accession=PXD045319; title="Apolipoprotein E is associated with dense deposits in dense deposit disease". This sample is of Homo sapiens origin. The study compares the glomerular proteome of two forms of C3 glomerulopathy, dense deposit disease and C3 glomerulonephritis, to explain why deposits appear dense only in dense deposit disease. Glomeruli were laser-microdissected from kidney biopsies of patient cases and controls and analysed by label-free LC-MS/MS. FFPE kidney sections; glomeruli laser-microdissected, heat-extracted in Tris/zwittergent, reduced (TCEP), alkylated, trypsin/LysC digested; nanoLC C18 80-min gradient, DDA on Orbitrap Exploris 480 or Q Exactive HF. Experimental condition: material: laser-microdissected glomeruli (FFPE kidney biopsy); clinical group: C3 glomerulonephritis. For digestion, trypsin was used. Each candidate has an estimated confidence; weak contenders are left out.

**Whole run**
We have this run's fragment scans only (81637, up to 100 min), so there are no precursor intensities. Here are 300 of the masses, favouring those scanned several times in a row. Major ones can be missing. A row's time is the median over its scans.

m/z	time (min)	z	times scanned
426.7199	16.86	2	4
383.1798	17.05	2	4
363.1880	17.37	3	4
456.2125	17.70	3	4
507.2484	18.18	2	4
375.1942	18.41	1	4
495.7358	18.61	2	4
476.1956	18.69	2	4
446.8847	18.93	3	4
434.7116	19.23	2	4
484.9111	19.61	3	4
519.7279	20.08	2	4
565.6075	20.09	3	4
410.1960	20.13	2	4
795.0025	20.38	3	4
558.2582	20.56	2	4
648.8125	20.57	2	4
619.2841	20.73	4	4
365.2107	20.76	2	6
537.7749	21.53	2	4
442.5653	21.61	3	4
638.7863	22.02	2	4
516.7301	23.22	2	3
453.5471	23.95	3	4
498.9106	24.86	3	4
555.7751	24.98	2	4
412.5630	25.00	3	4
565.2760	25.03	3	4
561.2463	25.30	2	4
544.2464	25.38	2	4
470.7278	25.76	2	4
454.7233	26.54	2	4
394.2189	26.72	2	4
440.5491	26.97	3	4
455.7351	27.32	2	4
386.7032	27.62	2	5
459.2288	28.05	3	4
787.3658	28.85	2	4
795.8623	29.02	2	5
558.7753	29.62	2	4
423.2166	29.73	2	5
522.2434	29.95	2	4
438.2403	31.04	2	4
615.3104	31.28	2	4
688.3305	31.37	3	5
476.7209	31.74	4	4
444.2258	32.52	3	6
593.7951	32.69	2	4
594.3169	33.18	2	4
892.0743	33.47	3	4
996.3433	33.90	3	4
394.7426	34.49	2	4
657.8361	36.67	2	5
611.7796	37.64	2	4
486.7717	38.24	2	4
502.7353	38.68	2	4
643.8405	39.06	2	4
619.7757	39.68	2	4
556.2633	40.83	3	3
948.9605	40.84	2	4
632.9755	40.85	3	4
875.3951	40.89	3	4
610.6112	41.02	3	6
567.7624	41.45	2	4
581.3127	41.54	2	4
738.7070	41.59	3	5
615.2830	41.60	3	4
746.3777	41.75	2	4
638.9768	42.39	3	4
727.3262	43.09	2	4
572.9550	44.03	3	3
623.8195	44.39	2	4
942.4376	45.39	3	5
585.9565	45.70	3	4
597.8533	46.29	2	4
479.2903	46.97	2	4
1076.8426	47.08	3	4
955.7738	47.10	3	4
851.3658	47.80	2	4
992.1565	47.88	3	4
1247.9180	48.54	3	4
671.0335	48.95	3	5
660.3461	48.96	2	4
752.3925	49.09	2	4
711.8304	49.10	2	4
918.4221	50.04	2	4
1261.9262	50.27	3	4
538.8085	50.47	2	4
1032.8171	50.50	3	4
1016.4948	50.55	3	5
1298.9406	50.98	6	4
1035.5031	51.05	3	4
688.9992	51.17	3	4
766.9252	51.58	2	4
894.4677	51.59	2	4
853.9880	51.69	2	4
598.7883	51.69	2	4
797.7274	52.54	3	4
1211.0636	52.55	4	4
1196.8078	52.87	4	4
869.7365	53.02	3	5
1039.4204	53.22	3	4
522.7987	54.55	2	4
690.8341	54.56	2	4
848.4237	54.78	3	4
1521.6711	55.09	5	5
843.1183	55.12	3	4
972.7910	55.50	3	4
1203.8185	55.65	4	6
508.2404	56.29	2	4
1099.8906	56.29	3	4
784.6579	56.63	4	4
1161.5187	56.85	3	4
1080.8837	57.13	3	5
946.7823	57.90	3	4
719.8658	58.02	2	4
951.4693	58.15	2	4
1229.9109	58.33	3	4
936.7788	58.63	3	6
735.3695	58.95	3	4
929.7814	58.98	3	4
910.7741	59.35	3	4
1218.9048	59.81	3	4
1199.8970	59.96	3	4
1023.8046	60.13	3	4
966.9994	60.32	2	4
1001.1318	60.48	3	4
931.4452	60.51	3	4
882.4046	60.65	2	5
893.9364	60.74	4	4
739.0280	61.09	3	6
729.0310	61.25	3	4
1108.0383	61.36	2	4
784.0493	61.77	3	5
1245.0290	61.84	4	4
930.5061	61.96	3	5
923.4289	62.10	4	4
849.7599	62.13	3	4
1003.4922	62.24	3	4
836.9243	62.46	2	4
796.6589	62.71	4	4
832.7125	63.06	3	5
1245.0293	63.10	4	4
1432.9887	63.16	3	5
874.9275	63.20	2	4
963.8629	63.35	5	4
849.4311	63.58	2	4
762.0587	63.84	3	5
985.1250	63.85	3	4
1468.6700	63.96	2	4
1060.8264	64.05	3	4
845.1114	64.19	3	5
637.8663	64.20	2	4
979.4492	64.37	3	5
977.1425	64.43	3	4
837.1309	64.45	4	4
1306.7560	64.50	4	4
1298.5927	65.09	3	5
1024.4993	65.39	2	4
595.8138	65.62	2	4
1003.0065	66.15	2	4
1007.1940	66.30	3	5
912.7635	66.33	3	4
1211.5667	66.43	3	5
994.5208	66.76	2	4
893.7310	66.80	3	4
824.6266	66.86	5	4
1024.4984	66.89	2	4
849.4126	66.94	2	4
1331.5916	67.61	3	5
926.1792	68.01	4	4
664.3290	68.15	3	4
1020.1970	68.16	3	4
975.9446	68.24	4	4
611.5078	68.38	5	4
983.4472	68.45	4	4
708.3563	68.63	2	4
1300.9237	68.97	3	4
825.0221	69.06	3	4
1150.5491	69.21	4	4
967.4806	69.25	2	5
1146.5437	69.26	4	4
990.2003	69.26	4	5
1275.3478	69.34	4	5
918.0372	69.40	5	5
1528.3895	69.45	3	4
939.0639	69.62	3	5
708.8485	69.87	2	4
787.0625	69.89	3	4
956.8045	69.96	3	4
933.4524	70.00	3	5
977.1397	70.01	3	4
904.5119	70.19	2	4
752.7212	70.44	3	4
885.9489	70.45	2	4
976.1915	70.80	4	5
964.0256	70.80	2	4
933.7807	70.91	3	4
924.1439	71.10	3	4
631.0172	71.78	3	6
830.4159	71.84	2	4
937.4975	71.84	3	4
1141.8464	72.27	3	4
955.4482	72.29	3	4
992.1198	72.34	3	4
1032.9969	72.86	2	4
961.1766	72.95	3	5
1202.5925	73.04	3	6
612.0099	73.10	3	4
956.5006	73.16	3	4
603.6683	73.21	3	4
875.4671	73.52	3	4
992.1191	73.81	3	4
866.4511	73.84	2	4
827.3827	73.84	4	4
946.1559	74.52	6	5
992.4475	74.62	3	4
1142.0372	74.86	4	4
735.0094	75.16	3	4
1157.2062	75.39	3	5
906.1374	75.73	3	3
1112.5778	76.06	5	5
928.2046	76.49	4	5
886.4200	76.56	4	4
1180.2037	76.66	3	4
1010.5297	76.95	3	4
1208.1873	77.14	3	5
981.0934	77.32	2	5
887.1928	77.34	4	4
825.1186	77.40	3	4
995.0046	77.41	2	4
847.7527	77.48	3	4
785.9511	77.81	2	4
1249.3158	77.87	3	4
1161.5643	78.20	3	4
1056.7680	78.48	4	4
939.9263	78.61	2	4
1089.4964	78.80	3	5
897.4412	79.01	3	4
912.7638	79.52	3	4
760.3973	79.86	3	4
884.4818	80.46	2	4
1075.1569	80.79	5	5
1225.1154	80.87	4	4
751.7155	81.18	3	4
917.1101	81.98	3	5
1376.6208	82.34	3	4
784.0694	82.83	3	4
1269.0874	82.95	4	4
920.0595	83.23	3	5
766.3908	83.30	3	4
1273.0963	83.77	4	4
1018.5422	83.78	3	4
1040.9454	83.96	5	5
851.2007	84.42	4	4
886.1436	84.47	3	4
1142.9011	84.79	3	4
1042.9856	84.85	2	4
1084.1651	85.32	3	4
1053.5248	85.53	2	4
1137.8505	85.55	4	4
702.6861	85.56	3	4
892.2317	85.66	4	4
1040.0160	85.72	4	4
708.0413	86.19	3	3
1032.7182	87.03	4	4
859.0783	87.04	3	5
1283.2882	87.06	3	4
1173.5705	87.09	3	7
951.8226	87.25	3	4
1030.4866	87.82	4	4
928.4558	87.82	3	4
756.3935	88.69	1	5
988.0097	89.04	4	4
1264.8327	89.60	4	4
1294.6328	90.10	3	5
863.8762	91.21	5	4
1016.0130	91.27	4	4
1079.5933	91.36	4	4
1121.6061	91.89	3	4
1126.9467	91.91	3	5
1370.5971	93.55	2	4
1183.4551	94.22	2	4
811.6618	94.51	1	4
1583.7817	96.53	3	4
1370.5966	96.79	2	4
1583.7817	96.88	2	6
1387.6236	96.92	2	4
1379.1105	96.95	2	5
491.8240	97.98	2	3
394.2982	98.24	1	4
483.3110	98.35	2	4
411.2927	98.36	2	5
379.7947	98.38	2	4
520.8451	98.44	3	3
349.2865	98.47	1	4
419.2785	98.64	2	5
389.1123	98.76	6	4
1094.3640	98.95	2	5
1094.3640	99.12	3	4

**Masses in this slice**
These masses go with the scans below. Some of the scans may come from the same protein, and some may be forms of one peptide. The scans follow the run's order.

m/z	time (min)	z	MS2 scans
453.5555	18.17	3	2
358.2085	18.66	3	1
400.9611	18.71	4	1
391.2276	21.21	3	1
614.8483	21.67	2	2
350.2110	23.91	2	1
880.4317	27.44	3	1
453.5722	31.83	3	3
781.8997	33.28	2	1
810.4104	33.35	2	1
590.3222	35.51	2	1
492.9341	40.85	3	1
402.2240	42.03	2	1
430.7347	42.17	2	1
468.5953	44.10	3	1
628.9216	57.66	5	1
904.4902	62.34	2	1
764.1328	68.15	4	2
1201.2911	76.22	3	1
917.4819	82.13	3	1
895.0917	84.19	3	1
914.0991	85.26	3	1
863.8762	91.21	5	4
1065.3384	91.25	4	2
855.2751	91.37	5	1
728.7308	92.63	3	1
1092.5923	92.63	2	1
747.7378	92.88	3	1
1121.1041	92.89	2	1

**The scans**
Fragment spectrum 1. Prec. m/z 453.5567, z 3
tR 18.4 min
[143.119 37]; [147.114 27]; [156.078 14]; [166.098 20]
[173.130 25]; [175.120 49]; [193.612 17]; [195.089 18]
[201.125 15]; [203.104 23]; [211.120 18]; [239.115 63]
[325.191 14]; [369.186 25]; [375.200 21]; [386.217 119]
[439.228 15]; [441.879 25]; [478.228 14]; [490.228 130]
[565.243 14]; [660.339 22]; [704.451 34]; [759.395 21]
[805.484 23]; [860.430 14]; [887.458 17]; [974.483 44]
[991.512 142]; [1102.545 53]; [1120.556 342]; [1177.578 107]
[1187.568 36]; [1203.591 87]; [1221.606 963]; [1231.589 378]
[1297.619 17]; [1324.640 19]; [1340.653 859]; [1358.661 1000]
Putative peptide: HTENTFSRPGGR (confidence 99%)
Explained peaks:
175.120,y(1)
193.612,y(4)²⁺
211.120,a(2)
239.115,b(2)
369.186,y(4)-NH3
386.217,y(4)
478.228,b(8)-H2O²⁺
565.243,b(5)-H2O
759.395,y(7)-NH3
974.483,y(9)-NH3
991.512,y(9)
1102.545,y(10)-H2O
1120.556,y(10)
1203.591,y(11)-H2O
1221.606,y(11)
1358.661,p

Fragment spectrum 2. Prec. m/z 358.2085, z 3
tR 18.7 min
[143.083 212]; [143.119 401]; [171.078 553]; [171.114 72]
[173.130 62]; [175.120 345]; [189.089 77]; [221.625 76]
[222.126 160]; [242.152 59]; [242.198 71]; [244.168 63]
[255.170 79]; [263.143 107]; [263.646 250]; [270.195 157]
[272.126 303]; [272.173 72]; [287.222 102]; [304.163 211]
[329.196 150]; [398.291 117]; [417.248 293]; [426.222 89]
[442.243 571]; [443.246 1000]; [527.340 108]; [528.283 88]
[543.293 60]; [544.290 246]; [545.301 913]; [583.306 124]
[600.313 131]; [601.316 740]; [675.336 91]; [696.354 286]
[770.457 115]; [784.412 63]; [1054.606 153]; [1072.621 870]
Putative peptide: RLKEEIER (confidence 99%)
Explained peaks:
175.120,y(1)
242.198,a(2)
270.195,b(2)
304.163,y(2)
398.291,b(3)
417.248,y(3)
528.283,y(4)-H2O
675.336,y(5)
1072.621,p

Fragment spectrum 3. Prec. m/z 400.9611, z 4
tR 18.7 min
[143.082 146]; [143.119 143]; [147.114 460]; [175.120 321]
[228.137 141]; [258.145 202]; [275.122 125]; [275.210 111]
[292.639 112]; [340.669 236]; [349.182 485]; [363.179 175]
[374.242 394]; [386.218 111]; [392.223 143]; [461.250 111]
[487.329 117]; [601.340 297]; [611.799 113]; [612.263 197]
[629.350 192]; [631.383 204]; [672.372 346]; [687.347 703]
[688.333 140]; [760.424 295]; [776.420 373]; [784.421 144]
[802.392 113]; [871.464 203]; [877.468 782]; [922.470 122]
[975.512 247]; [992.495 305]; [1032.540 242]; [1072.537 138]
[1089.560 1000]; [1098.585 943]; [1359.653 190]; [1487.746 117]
Putative peptide: LKHTEN[Deamidated]TFSRPGGR (confidence 95%)
Explained peaks:
175.120,y(1)
340.669,y(12)⁴⁺
386.218,y(4)
611.799,y(11)²⁺
629.350,y(6)
776.420,y(7)
877.468,y(8)
992.495,y(9)
1359.653,y(12)
1487.746,y(13)

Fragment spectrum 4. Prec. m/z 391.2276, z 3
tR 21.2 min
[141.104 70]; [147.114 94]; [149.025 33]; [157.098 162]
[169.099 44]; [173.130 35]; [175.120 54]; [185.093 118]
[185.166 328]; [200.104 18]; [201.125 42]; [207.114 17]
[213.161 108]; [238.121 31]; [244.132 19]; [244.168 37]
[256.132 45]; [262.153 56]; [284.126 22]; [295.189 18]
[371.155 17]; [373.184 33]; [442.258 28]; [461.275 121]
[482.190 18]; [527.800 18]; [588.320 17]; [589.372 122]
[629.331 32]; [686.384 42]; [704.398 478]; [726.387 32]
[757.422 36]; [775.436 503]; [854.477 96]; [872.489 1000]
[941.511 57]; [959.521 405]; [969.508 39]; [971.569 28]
Putative peptide: VLSPADKTNVK (confidence 99%)
Explained peaks:
141.104,internal PA-CO
147.114,y(1)
157.098,internal SP-CO
169.099,internal PA
173.130,internal LS-CO
185.093,internal SP
185.166,a(2)
201.125,internal LS
213.161,b(2)
238.121,internal SPA-H2O
244.132,internal DK
256.132,internal SPA
284.126,internal PAD
295.189,y(5)²⁺
461.275,y(4)
527.800,y(10)-H2O²⁺
589.372,y(5)
686.384,y(6)-H2O
704.398,y(6)
757.422,y(7)-H2O
775.436,y(7)
854.477,y(8)-H2O
872.489,y(8)
941.511,y(9)-H2O
959.521,y(9)

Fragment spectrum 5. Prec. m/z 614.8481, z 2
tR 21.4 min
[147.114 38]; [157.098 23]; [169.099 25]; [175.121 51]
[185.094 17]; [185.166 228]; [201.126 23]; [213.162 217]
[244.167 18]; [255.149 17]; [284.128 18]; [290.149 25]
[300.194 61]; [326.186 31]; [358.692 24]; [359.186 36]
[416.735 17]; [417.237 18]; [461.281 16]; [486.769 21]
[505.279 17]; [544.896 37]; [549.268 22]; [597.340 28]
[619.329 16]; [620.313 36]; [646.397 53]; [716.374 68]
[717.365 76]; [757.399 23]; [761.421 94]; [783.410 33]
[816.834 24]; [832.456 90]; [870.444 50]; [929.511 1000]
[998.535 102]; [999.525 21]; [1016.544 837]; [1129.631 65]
Compared with scan 4, the neutral mass is about 57.02 Da heavier. Shared peaks include scan 4's b(2), y(1) and y(4). Shifted by that mass: that scan's y(5) to 646.397, y(6) to 761.421, y(7) to 832.456, y(8) to 929.511, y(9) to 1016.544.
Putative peptide: VLSPADK[Carbamidomethyl]TNVK (confidence 75%)
Explained peaks:
147.114,y(1)
157.098,internal SP-CO
169.099,internal PA
185.094,internal SP
185.166,a(2)
201.126,internal LS
213.162,b(2)
284.128,internal PAD
300.194,b(3)
416.735,y(7)²⁺
417.237,y(7)²⁺ M+1
461.281,y(4)
646.397,y(5)
761.421,y(6)
832.456,y(7)
929.511,y(8)
998.535,y(9)-H2O
999.525,y(9)-NH3
1016.544,y(9)
1129.631,y(10)

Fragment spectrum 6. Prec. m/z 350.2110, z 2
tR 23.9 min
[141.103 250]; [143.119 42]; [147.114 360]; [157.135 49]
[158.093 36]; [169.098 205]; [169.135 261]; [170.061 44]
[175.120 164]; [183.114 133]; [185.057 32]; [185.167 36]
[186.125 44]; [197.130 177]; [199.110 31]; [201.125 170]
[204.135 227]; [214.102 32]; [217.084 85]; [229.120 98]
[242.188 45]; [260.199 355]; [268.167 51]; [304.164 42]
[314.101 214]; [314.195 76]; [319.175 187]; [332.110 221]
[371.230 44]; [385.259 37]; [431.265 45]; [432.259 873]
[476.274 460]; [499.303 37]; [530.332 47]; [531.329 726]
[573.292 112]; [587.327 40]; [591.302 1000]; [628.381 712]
Putative peptide: APVLSGR (confidence 98%)
Explained peaks:
141.103,a(2)
158.093,y(1)-NH3
169.098,b(2)
169.135,internal PV-CO
175.120,y(1)
183.114,internal LS-H2O
197.130,internal PV
201.125,internal LS
268.167,b(3)
319.175,y(3)
432.259,y(4)
531.329,y(5)
628.381,y(6)

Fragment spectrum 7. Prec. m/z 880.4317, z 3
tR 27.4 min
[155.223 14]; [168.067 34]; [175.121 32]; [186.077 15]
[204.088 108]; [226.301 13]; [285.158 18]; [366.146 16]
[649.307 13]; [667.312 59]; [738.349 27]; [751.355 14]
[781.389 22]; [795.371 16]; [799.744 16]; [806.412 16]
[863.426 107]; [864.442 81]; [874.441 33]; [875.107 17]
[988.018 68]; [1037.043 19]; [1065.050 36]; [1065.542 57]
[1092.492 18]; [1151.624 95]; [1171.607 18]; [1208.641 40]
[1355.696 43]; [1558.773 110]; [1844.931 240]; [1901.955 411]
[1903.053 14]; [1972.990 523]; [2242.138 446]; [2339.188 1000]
Putative peptide: GPPGE[Methyl]SGAAGPTGPIGSRGPSGPPGPDGNK (confidence 35%)
Explained peaks:
649.307,b(8)-H2O
667.312,b(8)
738.349,b(9)
781.389,y(8)
795.371,b(10)
874.441,y(19)²⁺
1844.931,y(20)
1901.955,y(21)
1972.990,y(22)

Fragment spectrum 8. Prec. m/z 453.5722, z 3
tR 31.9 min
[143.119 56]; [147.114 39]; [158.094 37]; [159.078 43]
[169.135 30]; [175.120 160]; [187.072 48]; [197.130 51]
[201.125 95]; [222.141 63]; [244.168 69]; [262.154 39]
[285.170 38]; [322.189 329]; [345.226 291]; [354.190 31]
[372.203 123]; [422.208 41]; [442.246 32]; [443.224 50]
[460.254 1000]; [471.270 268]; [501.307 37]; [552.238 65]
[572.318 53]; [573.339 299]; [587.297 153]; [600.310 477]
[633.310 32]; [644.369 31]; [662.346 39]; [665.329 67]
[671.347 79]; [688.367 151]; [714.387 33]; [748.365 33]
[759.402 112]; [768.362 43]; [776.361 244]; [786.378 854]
Putative peptide: EKDLNDALQNAK (confidence 65%)
Explained peaks:
147.114,y(1)
159.078,internal DA-CO
187.072,internal DA
201.125,y(2)-NH3
442.246,y(4)-H2O
443.224,y(4)-NH3
460.254,y(4)
573.339,y(5)
600.310,b(5)
644.369,y(6)
759.402,y(7)
768.362,b(7)-H2O
786.378,b(7)

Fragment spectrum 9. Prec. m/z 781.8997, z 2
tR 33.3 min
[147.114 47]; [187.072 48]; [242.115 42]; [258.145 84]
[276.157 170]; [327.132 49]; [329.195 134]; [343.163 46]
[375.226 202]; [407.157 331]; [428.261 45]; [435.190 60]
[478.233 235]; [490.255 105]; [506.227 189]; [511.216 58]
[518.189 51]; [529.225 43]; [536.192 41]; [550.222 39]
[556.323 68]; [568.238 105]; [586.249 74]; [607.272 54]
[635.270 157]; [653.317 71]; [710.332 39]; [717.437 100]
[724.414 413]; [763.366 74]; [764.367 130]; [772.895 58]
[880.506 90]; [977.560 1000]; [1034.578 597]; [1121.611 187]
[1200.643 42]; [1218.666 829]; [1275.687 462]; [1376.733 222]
Putative peptide: GETGPSGPVGPAGAVGPR (confidence 99%)
Explained peaks:
187.072,b(2)
242.115,internal GPS
327.132,b(4)-H2O
329.195,y(3)
343.163,internal TGPS
428.261,y(4)
511.216,b(6)-H2O
529.225,b(6)
556.323,y(6)
568.238,b(7)-H2O
586.249,b(7)
724.414,y(8)
764.367,b(9)-H2O
772.895,p-H2O²⁺
880.506,y(10)
977.560,y(11)
1034.578,y(12)
1121.611,y(13)
1200.643,y(14)-H2O
1218.666,y(14)
1275.687,y(15)
1376.733,y(16)

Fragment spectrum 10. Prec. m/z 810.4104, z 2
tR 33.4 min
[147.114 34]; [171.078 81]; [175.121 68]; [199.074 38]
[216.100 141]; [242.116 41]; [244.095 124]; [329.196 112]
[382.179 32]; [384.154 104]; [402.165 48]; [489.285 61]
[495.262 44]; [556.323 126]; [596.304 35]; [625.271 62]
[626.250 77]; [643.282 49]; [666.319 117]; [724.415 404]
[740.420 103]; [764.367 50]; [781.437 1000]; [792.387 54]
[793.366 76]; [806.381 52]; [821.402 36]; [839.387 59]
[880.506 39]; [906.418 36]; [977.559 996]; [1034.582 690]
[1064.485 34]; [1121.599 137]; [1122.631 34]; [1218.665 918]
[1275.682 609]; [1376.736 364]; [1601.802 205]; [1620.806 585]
Compared with scan 9, this peptide measures about 57.02 Da heavier. Recurring here: that scan's y(6), y(8), y(10), y(11), y(12), y(14), y(15) and y(16). Moved by the same mass: scan 9's b(2) to 244.095.
Putative peptide: [Carbamidomethyl]-GETGPSGPVGPAGAVGPR (confidence 50%) / GE[Carbamidomethyl]TGPSGPVGPAGAVGPR (confidence 15%)
Too few site-determining ions to place the modification firmly.
Explained peaks for the leading candidate:
175.121,y(1)
216.100,a(2)
242.116,internal GPS
244.095,b(2)
329.196,y(3)
384.154,b(4)-H2O
402.165,b(4)
489.285,y(11)²⁺
495.262,internal PSGPVG
556.323,y(6)
724.415,y(8)
781.437,y(9)
839.387,b(9)
880.506,y(10)
977.559,y(11)
1034.582,y(12)
1218.665,y(14)
1275.682,y(15)
1376.736,y(16)

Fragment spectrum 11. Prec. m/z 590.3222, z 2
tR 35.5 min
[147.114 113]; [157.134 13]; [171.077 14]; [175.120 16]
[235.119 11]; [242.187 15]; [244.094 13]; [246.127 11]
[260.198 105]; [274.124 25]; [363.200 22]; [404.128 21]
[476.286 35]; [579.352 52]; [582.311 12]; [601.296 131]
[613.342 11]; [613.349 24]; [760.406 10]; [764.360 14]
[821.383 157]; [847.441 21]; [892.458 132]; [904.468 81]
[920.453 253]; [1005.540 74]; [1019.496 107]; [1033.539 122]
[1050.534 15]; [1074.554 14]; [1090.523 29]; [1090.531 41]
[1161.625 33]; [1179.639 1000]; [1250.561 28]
Putative peptide: RLSEDYGVLK (confidence 99%)
Explained peaks:
147.114,y(1)
242.187,y(2)-H2O
260.198,y(2)
579.352,y(5)
601.296,b(5)
764.360,b(6)
821.383,b(7)
892.458,a(8)
920.453,b(8)
1005.540,a(9)
1033.539,b(9)
1179.639,p
Another precursor seems to contribute: LC[Carbamidomethyl]NEC[Carbamidomethyl]ADGSFHLSTR, charge 3, m/z 589.59; its peaks: y(1) 175.120, b(2) 274.124, y(3) 363.200, y(4) 476.286, y(5) 613.342, y(7) 847.441, y(8) 904.468, y(9) 1019.496, y(10) 1090.531, y(11) 1250.561

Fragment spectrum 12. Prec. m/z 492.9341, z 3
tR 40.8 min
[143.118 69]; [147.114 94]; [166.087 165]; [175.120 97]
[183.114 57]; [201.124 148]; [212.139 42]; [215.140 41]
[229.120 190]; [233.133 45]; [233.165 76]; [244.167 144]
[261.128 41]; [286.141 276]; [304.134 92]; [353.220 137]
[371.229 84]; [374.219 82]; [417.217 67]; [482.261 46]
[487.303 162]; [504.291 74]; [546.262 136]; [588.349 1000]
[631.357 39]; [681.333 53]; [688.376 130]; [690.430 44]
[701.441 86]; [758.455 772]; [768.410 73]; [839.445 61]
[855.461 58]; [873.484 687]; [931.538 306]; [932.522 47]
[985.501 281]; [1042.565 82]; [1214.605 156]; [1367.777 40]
Putative peptide: [Carbamidomethyl]-VM[Oxidation]IEPSGPIHVPK (confidence 90%)
Explained peaks:
147.114,y(1)
244.167,y(2)
304.134,b(2)
353.220,b(3)-CH4SO
417.217,b(3)
482.261,b(4)-CH4SO
546.262,b(4)
690.430,y(6)
931.538,y(9)
1042.565,y(10)-H2O

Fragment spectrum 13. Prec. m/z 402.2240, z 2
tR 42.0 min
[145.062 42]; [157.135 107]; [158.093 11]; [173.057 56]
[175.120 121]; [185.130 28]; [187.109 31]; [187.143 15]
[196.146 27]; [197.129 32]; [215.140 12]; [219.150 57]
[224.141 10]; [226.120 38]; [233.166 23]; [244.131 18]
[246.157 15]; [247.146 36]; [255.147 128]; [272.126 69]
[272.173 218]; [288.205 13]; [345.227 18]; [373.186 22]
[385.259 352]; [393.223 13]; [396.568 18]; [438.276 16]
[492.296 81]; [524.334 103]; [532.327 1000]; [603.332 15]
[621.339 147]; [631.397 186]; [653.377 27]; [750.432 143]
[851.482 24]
Putative peptide: GDVFIPR (confidence 99%)
Explained peaks:
145.062,a(2)
158.093,y(1)-NH3
173.057,b(2)
175.120,y(1)
219.150,internal VF-CO
244.131,a(3)
247.146,internal VF
255.147,y(2)-NH3
272.126,b(3)
272.173,y(2)
385.259,y(3)
393.223,p-H2O²⁺
532.327,y(4)
631.397,y(5)

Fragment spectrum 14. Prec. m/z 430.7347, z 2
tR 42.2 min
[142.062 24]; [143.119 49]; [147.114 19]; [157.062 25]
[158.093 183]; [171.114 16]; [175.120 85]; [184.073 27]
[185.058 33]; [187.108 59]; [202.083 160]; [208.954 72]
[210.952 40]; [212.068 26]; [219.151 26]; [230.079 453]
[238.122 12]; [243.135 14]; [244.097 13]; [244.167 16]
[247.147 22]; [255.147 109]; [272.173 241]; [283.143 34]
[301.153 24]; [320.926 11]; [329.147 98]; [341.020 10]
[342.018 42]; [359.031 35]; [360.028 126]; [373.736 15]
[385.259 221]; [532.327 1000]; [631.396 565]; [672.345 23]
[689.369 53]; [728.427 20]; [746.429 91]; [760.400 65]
Relative to scan 13, this peptide measures about 57.02 Da heavier. Shared peaks include that scan's y(1), y(2), y(3), y(4) and y(5). Moved by the same mass: that scan's b(2) to 230.079, b(3) to 329.147.
Putative peptide: [Carbamidomethyl]-GDVFIPR (confidence 85%)
Explained peaks:
158.093,y(1)-NH3
175.120,y(1)
202.083,a(2)
212.068,b(2)-H2O
219.151,internal VF-CO
230.079,b(2)
247.147,internal VF
255.147,y(2)-NH3
272.173,y(2)
301.153,a(3)
329.147,b(3)
385.259,y(3)
532.327,y(4)
631.396,y(5)
746.429,y(6)

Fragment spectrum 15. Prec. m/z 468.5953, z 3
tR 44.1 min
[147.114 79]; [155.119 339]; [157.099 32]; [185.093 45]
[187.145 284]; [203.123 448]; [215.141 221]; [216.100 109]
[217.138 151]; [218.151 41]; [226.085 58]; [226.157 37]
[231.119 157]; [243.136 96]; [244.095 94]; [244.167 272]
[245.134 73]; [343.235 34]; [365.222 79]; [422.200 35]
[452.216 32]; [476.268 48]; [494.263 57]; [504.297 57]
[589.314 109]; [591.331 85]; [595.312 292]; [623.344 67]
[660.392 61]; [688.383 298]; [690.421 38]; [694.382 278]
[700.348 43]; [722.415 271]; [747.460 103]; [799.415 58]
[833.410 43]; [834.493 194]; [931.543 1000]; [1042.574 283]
Compared with scan 12, this peptide measures about 73.02 Da lighter. Recurring here: that scan's y(1), y(2), y(6) and y(9). Shifted by that mass: that scan's b(2) to 231.119.
Putative peptide: VMIEPSGPIHVPK (confidence 99%)
Explained peaks:
147.114,y(1)
157.099,internal PS-CO
185.093,internal PS
203.123,a(2)
215.141,internal IE-CO
217.138,internal MI-CO
226.157,y(2)-H2O
231.119,b(2)
243.136,internal IE
244.167,y(2)
245.134,internal MI
343.235,y(3)
589.314,internal PSGPIH
690.421,y(6)
747.460,y(7)
834.493,y(8)
931.543,y(9)
1042.574,y(10)-H2O

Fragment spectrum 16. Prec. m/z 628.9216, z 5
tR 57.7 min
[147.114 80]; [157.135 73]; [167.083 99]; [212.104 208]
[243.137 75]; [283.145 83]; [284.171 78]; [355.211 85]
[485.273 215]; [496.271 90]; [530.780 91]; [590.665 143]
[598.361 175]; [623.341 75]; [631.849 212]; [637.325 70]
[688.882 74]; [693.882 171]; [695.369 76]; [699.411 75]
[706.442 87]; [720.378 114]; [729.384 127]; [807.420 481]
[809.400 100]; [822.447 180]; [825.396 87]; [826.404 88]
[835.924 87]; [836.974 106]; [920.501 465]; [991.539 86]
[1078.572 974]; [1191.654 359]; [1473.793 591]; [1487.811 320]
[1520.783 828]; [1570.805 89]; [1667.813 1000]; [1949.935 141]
Putative peptide: KVADALTNAVAHVDDM[Oxidation]PNALSALSDLHAHK (confidence 99%)
Explained peaks:
147.114,y(1)
212.104,internal PN
243.137,b(5)²⁺
284.171,y(2)
355.211,y(3)
485.273,b(5)
496.271,y(9)²⁺
530.780,y(10)-H2O²⁺
598.361,b(6)
623.341,y(12)-NH3²⁺
631.849,y(12)²⁺
688.882,y(13)²⁺
699.411,b(7)
720.378,y(6)
807.420,y(7)
825.396,b(16)-H2O²⁺
920.501,y(8)
991.539,y(9)
1078.572,y(10)
1191.654,b(12)
1473.793,y(14)
1520.783,b(15)
1570.805,p²⁺
1667.813,b(16)
1949.935,b(19)

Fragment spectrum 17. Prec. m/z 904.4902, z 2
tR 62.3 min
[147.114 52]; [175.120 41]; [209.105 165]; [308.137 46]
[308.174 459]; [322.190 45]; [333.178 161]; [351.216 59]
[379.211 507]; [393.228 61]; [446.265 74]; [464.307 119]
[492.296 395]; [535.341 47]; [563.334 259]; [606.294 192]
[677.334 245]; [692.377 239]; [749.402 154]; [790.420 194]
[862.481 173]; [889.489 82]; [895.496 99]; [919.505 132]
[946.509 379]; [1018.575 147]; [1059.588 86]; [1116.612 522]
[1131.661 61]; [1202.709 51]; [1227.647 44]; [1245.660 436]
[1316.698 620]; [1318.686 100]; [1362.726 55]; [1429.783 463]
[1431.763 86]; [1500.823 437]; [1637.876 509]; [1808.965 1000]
Putative peptide: VAHALAEGLGVIAC[Carbamidomethyl]IGEK (confidence 99%)
Explained peaks:
147.114,y(1)
209.105,internal AH
308.174,b(3)
322.190,internal HAL
333.178,y(3)
351.216,a(4)
379.211,b(4)
393.228,internal AHAL
446.265,y(4)
492.296,b(5)
535.341,a(6)
563.334,b(6)
606.294,y(5)
677.334,y(6)
692.377,b(7)
749.402,b(8)
790.420,y(7)
862.481,b(9)
889.489,y(8)
895.496,p-H2O²⁺
919.505,b(10)
946.509,y(9)
1018.575,b(11)
1059.588,y(10)
1116.612,y(11)
1131.661,b(12)
1202.709,b(13)
1227.647,y(12)-H2O
1245.660,y(12)
1316.698,y(13)
1362.726,b(14)
1429.783,y(14)
1500.823,y(15)
1637.876,y(16)

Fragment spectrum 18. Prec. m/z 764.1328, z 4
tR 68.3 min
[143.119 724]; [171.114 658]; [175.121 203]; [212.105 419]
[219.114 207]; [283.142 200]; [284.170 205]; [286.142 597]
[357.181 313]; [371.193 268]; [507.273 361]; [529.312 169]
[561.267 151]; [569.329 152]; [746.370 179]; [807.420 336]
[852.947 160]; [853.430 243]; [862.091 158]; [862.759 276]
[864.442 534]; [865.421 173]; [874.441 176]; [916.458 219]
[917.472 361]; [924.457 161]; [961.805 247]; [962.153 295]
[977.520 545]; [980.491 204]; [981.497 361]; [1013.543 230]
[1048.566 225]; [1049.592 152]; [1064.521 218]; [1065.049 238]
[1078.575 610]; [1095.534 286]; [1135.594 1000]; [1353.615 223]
Putative peptide: VADALTNAVAHVDDMPNALSALSDLH[Carbamidomethyl]AHK (confidence 25%) / VADALTNAVAHVDDMPNALSALSDLHAH[Carbamidomethyl]K (confidence 10%)
Too few site-determining ions to place the modification firmly.
Explained peaks for the leading candidate:
143.119,a(2)
171.114,b(2)
212.105,internal PN
283.142,internal PNA
284.170,y(2)
286.142,b(3)
357.181,b(4)
371.193,internal ADAL
862.091,y(24)³⁺
864.442,y(7)
961.805,y(27)³⁺
977.520,y(8)
1048.566,y(9)
1064.521,y(19)²⁺
1095.534,b(22)²⁺
1135.594,y(10)

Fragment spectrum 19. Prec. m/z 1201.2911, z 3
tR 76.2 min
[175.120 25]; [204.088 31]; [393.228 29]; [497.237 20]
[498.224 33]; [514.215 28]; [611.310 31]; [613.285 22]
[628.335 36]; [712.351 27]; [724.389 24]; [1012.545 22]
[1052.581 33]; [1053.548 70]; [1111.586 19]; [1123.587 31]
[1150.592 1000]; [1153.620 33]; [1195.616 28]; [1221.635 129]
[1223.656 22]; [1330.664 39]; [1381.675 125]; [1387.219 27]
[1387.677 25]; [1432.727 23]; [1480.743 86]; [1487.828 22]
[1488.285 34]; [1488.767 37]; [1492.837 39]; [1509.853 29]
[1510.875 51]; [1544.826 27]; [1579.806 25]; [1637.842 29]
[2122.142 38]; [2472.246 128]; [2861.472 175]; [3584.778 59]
Putative peptide: QSLGELIGTLNAAK[Methyl]VPADTEVVC[Carbamidomethyl]APPTAYIDFAR (confidence 35%)
Explained peaks:
175.120,y(1)
393.228,y(3)
497.237,b(5)-H2O
498.224,b(5)-NH3
514.215,internal PADTE
611.310,y(11)²⁺
613.285,internal PADTEV
628.335,b(6)
724.389,b(7)-NH3
1052.581,b(21)-H2O²⁺
1053.548,y(9)
1150.592,y(10)
1195.616,p-NH3³⁺
1221.635,y(11)
1381.675,y(12)
1480.743,y(13)
1492.837,b(15)-NH3
1509.853,b(15)
1579.806,y(14)
2122.142,b(21)
2861.472,y(27)

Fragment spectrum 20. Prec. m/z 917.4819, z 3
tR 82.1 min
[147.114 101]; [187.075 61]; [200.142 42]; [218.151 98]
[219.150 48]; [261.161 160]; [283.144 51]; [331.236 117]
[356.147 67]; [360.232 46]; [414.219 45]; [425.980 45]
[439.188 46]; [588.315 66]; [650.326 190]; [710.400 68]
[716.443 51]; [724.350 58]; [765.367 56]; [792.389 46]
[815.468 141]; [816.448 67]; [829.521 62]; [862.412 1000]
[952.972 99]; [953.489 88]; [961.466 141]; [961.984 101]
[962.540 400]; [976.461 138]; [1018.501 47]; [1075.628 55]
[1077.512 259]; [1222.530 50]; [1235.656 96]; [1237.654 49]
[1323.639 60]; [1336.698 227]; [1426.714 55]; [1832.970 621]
Putative peptide: LFVATALLPEETETC[Carbamidomethyl]LFNQEILAK (confidence 99%)
Explained peaks:
147.114,y(1)
200.142,y(2)-H2O
218.151,y(2)
261.161,b(2)
331.236,y(3)
356.147,internal PEE
360.232,b(3)
716.443,b(7)
815.468,y(7)
829.521,b(8)
952.972,y(16)-NH3²⁺
961.466,y(16)²⁺
962.540,y(8)
1075.628,y(9)
1235.656,y(10)
1336.698,y(11)
Another precursor seems to contribute: YFKPGMPFDLMVFVTNPDGSPAYR, charge 3, m/z 917.11; its peaks: y(6) 650.326, b(6) 724.350, y(8) 862.412, y(9) 976.461, y(12) 1323.639

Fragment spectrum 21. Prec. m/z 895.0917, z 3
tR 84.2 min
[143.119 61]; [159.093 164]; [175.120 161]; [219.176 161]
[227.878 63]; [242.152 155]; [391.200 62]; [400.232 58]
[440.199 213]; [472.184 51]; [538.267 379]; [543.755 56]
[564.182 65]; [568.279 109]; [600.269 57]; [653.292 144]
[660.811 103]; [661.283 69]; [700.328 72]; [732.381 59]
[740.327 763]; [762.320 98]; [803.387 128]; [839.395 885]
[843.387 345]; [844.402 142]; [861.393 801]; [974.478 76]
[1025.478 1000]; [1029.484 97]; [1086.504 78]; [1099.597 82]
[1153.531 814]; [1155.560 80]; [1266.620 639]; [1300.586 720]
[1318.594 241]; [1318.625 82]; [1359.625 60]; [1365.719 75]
Putative peptide: SWSHYTVPAGMTVIQWVSDFSER (confidence 99%)
Explained peaks:
159.093,imm(W)
175.120,y(1)
242.152,internal IQ
391.200,y(3)
538.267,y(4)
543.755,b(10)²⁺
600.269,b(11)-H2O²⁺
653.292,y(5)
661.283,b(5)
700.328,b(13)-H2O²⁺
740.327,y(6)
762.320,b(6)
839.395,y(7)
843.387,b(7)-H2O
861.393,b(7)
1025.478,y(8)
1029.484,b(9)
1086.504,b(10)
1153.531,y(9)
1266.620,y(10)
1300.586,b(12)-H2O
1318.594,b(12)

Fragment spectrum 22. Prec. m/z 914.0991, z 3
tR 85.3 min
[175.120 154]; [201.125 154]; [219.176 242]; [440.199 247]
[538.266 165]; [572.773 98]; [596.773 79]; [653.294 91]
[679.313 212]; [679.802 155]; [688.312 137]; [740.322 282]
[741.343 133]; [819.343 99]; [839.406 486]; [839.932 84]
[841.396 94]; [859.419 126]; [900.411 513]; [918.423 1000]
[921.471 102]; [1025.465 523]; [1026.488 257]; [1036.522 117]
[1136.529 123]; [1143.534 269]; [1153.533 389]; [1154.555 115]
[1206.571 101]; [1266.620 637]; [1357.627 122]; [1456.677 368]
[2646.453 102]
Putative peptide: SWSH[Carbamidomethyl]YTVPAGMTVIQWVSDFSER (confidence 35%) / [Carbamidomethyl]-SWSHYTVPAGMTVIQWVSDFSER (confidence 25%)
Too few site-determining ions to place the modification firmly.
Explained peaks for the leading candidate:
175.120,y(1)
201.125,internal TV
538.266,y(4)
653.294,y(5)
679.313,b(12)-H2O²⁺
688.312,b(12)²⁺
740.322,y(6)
819.343,b(6)
839.406,y(7)
900.411,b(7)-H2O
918.423,b(7)
1025.465,y(8)
1143.534,b(10)
1153.533,y(9)
1266.620,y(10)
1357.627,b(12)-H2O
1456.677,b(13)-H2O

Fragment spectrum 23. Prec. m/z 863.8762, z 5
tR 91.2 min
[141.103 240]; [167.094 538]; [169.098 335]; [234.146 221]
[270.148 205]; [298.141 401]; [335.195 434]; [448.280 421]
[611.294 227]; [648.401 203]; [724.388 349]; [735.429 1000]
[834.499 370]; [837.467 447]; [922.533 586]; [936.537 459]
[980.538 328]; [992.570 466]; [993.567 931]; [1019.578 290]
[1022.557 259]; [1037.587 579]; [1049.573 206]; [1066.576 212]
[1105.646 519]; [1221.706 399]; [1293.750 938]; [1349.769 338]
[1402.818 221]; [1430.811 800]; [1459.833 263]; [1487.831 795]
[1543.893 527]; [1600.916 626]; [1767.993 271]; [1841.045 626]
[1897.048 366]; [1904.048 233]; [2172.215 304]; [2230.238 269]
Putative peptide: LLSHC[Carbamidomethyl]LLVTLAAH[Carbamidomethyl]LPAEFTPAVHASLDKFLASVSTVLTSK (confidence 25%)
Explained peaks:
141.103,internal PA-CO
169.098,internal PA
234.146,y(2)
270.148,internal TPA
298.141,internal PAE
335.195,y(3)
448.280,y(4)
611.294,b(5)
648.401,y(6)
724.388,b(6)
735.429,y(7)
834.499,y(8)
837.467,b(7)
936.537,b(8)
992.570,y(10)
993.567,y(19)-NH3²⁺
1019.578,b(9)-H2O
1022.557,b(18)²⁺
1037.587,b(9)
1105.646,y(11)
1221.706,b(11)
1767.993,b(16)
1897.048,b(17)
1904.048,y(18)

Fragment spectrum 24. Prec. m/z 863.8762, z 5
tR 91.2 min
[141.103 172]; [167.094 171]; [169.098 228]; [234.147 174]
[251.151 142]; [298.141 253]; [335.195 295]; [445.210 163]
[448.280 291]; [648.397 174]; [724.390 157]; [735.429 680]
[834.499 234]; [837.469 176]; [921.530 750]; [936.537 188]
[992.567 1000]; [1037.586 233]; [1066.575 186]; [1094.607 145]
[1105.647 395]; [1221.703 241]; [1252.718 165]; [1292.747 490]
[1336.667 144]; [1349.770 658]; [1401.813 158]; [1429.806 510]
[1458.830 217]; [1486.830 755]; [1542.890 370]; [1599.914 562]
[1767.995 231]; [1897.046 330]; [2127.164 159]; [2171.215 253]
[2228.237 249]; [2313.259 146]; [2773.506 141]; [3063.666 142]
Putative peptide: not identified

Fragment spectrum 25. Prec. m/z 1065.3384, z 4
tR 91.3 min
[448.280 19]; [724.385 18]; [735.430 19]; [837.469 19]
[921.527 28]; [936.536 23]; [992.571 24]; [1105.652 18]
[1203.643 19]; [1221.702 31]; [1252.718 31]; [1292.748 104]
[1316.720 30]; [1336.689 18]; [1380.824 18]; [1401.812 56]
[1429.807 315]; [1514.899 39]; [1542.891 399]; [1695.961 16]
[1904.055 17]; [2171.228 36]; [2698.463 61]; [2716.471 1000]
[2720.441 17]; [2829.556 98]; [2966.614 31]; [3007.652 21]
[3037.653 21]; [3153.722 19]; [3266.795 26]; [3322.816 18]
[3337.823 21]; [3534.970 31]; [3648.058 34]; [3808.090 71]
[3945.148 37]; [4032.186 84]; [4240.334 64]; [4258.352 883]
Putative peptide: LLSHC[Carbamidomethyl]LLVTLAAHLPAEFTPAVHASLDKFLASVSTVLTSK (confidence 99%)
Explained peaks:
448.280,y(4)
724.385,b(6)
735.430,y(7)
837.469,b(7)
921.527,y(9)
936.536,b(8)
992.571,y(10)
1105.652,y(11)
1221.702,b(11)
1252.718,y(12)
1292.748,b(12)
1316.720,b(25)-H2O²⁺
1380.824,y(13)
1401.812,a(13)
1429.807,b(13)
1514.899,a(14)
1542.891,b(14)
1695.961,y(16)
1904.055,y(18)
2171.228,y(21)
2698.463,y(26)-H2O
2716.471,y(26)
2829.556,y(27)
2966.614,y(28)
3037.653,y(29)
3153.722,b(29)
3266.795,b(30)
3322.816,y(32)
3337.823,b(31)
3534.970,y(34)
3648.058,y(35)
3808.090,y(36)
3945.148,y(37)
4032.186,y(38)
4258.352,p

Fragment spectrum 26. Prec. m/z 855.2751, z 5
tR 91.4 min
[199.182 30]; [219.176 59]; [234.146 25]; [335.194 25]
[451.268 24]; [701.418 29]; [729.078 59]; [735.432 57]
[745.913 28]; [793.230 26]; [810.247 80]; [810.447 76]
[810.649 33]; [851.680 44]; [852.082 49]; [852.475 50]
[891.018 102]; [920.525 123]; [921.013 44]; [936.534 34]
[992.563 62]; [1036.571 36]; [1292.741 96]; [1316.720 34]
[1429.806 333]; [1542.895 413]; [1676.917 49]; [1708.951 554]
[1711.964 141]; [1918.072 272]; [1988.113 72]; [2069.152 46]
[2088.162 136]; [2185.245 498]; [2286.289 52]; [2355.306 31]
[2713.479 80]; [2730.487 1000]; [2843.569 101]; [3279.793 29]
Putative peptide: unknown

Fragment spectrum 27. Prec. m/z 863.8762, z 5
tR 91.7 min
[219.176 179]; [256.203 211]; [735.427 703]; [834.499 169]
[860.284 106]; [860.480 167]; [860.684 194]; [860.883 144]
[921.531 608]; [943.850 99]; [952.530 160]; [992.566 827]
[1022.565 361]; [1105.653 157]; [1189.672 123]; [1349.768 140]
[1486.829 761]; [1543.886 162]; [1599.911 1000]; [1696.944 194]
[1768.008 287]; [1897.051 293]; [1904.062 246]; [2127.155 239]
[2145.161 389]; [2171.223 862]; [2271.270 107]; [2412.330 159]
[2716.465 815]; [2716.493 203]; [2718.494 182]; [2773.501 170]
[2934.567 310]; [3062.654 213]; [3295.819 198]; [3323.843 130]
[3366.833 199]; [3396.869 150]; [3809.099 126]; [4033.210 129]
Putative peptide: [Carbamidomethyl]-LLSHC[Carbamidomethyl]LLVTLAAHLPAEFTPAVHASLDKFLASVSTVLTSK (confidence 30%) / LLSH[Carbamidomethyl]C[Carbamidomethyl]LLVTLAAHLPAEFTPAVHASLDKFLASVSTVLTSK (confidence 5%)
Too few site-determining ions to place the modification firmly.
Explained peaks for the leading candidate:
256.203,a(2)
735.427,y(7)
834.499,y(8)
860.284,p-H2O⁵⁺
860.480,p-NH3⁵⁺
860.684,p-NH3⁵⁺ M+1
860.883,p-NH3⁵⁺ M+2
921.531,y(9)
943.850,y(27)³⁺
952.530,y(18)²⁺
992.566,y(10)
1022.565,b(18)²⁺
1105.653,y(11)
1189.672,b(10)-H2O
1349.768,b(12)
1486.829,b(13)
1599.911,b(14)
1768.008,b(16)
1897.051,b(17)
1904.062,y(18)
2127.155,b(19)-H2O
2145.161,b(19)
2171.223,y(21)
2412.330,b(22)
2716.465,y(26)
3295.819,a(30)
3323.843,b(30)

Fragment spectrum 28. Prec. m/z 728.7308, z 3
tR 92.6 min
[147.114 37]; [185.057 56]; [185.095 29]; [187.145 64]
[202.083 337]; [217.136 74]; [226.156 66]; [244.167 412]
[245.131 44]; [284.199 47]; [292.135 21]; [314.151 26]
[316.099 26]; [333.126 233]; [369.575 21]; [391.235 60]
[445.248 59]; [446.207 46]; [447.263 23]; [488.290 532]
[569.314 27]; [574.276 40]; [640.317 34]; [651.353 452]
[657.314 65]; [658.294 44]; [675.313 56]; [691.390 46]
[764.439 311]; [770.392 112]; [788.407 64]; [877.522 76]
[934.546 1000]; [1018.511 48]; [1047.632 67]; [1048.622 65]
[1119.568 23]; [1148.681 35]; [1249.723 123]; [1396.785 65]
Putative peptide: SNMIQTIFTTIGLLYPFPK (confidence 99%)
Explained peaks:
147.114,y(1)
185.057,b(2)-NH3
202.083,b(2)
217.136,internal MI-CO
226.156,y(2)-H2O
244.167,y(2)
245.131,internal MI
284.199,internal IGL
316.099,b(3)-NH3
333.126,b(3)
391.235,y(3)
446.207,b(4)
447.263,internal GLLY
488.290,y(4)
574.276,b(5)
651.353,y(5)
657.314,b(6)-H2O
658.294,b(6)-NH3
675.313,b(6)
764.439,y(6)
770.392,b(7)-H2O
788.407,b(7)
877.522,y(7)
934.546,y(8)
1018.511,b(9)-H2O
1047.632,y(9)
1119.568,b(10)-H2O
1148.681,y(10)
1249.723,y(11)
1396.785,y(12)

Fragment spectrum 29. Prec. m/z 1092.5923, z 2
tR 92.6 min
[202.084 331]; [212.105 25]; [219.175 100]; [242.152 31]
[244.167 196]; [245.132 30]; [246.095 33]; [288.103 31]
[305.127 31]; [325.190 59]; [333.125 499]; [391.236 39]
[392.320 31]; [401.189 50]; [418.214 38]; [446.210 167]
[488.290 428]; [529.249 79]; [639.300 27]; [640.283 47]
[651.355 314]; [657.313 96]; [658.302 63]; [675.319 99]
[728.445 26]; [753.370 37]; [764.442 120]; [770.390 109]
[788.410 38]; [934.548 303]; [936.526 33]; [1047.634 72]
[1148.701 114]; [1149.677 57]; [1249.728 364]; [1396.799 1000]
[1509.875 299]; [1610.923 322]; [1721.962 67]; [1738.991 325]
The same neutral mass as scan 28, in a different charge state and at about the same time. Shared peaks include scan 28's y(3), y(4), y(5), y(6), y(8), y(9), y(11) and y(12).
Putative peptide: SNMIQTIFTTIGLLYPFPK (confidence 99%)
Explained peaks:
202.084,b(2)
242.152,internal IQ
244.167,y(2)
245.132,internal MI
305.127,a(3)
333.125,b(3)
391.236,y(3)
418.214,a(4)
446.210,b(4)
488.290,y(4)
651.355,y(5)
657.313,b(6)-H2O
675.319,b(6)
764.442,y(6)
770.390,b(7)-H2O
788.410,b(7)
934.548,y(8)
1047.634,y(9)
1249.728,y(11)
1396.799,y(12)
1509.875,y(13)
1610.923,y(14)
1721.962,y(15)-NH3
1738.991,y(15)

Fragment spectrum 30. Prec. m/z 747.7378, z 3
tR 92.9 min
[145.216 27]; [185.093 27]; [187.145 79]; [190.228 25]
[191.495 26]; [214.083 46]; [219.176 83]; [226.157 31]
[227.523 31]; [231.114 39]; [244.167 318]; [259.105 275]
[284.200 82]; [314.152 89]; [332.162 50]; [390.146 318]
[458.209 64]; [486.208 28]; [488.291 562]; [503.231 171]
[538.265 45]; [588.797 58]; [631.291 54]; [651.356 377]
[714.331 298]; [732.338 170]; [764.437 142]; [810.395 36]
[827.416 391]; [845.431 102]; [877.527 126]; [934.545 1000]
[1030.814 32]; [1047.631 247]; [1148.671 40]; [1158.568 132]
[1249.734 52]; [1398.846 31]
Against scan 28, the neutral mass is about 57.02 Da heavier. Recurring here: that scan's y(4), y(5), y(6), y(7), y(8), y(9), y(10) and y(11). Moved by the same mass: that scan's b(2) to 259.105, b(3) to 390.146, b(4) to 503.231, b(5) to 631.291, b(6) to 732.338.
Putative peptide: [Carbamidomethyl]-SNMIQTIFTTIGLLYPFPK (confidence 70%)
Explained peaks:
226.157,y(2)-H2O
231.114,a(2)
244.167,y(2)
259.105,b(2)
284.200,internal IGL
390.146,b(3)
486.208,b(4)-NH3
488.291,y(4)
503.231,b(4)
631.291,b(5)
651.356,y(5)
714.331,b(6)-H2O
732.338,b(6)
764.437,y(6)
827.416,b(7)-H2O
845.431,b(7)
877.527,y(7)
934.545,y(8)
1047.631,y(9)
1148.671,y(10)
1249.734,y(11)

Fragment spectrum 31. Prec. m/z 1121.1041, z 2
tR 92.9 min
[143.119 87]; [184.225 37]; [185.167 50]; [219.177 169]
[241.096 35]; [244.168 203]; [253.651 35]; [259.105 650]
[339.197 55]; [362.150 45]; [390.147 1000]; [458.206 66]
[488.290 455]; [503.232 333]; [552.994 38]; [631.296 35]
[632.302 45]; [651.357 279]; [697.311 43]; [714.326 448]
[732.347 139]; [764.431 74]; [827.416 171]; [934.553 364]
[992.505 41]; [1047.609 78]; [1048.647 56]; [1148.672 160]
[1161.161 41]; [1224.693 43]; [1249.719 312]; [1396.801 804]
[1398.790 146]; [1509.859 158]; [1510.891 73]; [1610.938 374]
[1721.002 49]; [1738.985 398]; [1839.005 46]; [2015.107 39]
Relative to scan 28, the neutral mass is about 57.02 Da heavier. Shared peaks include that scan's y(4), y(5), y(6), y(8), y(9), y(10), y(11) and y(12). Shifted by that mass: that scan's b(2) to 259.105, b(3) to 390.147, b(4) to 503.232, b(5) to 631.296, b(6) to 732.347.
Putative peptide: [Carbamidomethyl]-SNMIQTIFTTIGLLYPFPK (confidence 70%)
Explained peaks:
241.096,b(2)-H2O
244.168,y(2)
259.105,b(2)
362.150,a(3)
390.147,b(3)
488.290,y(4)
503.232,b(4)
631.296,b(5)
651.357,y(5)
714.326,b(6)-H2O
732.347,b(6)
764.431,y(6)
827.416,b(7)-H2O
934.553,y(8)
992.505,b(8)
1047.609,y(9)
1148.672,y(10)
1249.719,y(11)
1396.801,y(12)
1509.859,y(13)
1610.938,y(14)
1721.002,y(15)-H2O
1738.985,y(15)

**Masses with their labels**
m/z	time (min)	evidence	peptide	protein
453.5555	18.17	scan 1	HTENTFSRPGGR	CALD1
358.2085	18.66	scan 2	RLKEEIER	CALD1
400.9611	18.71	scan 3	LKHTEN[Deamidated]TFSRPGGR	CALD1
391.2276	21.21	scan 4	VLSPADKTNVK	HBA1 (or a close relative)
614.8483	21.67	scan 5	VLSPADK[Carbamidomethyl]TNVK (uncertain)	HBA1 (or a close relative), if the peptide is right
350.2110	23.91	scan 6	APVLSGR	RAPH1
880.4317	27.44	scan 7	GPPGE[Methyl]SGAAGPTGPIGSRGPSGPPGPDGNK (only a guess)	COL1A2, if the peptide is right
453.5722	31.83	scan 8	EKDLNDALQNAK (uncertain)	SYNE1, if the peptide is right
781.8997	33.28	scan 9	GETGPSGPVGPAGAVGPR	COL1A2
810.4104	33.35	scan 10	[Carbamidomethyl]-GETGPSGPVGPAGAVGPR (uncertain)	COL1A2, if the peptide is right
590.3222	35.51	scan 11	RLSEDYGVLK	PRDX2
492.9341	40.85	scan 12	[Carbamidomethyl]-VM[Oxidation]IEPSGPIHVPK	NPNT
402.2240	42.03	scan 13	GDVFIPR	NPNT
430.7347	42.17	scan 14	[Carbamidomethyl]-GDVFIPR	NPNT
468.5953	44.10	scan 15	VMIEPSGPIHVPK	NPNT
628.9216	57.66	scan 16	KVADALTNAVAHVDDM[Oxidation]PNALSALSDLHAHK	HBA1 (or a close relative)
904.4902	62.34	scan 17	VAHALAEGLGVIAC[Carbamidomethyl]IGEK	TPI1
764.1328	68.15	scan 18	VADALTNAVAHVDDMPNALSALSDLH[Carbamidomethyl]AHK (only a guess)	HBA1 (or a close relative), if the peptide is right
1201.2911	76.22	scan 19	QSLGELIGTLNAAK[Methyl]VPADTEVVC[Carbamidomethyl]APPTAYIDFAR (only a guess)	TPI1, if the peptide is right
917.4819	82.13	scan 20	LFVATALLPEETETC[Carbamidomethyl]LFNQEILAK	SYNE1
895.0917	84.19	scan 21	SWSHYTVPAGMTVIQWVSDFSER	DYNC1H1
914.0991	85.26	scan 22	SWSH[Carbamidomethyl]YTVPAGMTVIQWVSDFSER (only a guess)	DYNC1H1, if the peptide is right
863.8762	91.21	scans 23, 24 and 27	[Carbamidomethyl]-LLSHC[Carbamidomethyl]LLVTLAAHLPAEFTPAVHASLDKFLASVSTVLTSK (only a guess)	HBA1 (or a close relative), if the peptide is right
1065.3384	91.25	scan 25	LLSHC[Carbamidomethyl]LLVTLAAHLPAEFTPAVHASLDKFLASVSTVLTSK	HBA1 (or a close relative)
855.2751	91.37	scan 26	unknown	-
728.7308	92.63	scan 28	SNMIQTIFTTIGLLYPFPK	TNC
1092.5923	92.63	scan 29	SNMIQTIFTTIGLLYPFPK	TNC
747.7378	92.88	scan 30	[Carbamidomethyl]-SNMIQTIFTTIGLLYPFPK (uncertain)	TNC, if the peptide is right
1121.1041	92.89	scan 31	[Carbamidomethyl]-SNMIQTIFTTIGLLYPFPK (uncertain)	TNC, if the peptide is right

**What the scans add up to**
- Scans 1, 2 and 3: 3 peptides of Caldesmon (CALD1, Q05682). These scans cover residues 503-516 and 603-610 of its 793 residues.
- Scans 4, 16 and 25: 3 peptides of Hemoglobin subunit alpha (HBA1, P69905). These scans cover residues 2-12, 62-91 and 101-140 of its 142 residues. Scans 5, 18, 23 and 27 may belong here too.
- Scans 12, 13, 14 and 15: 2 peptides of Nephronectin (NPNT, Q6UXI9). These scans cover residues 259-271 and 383-389 of its 565 residues.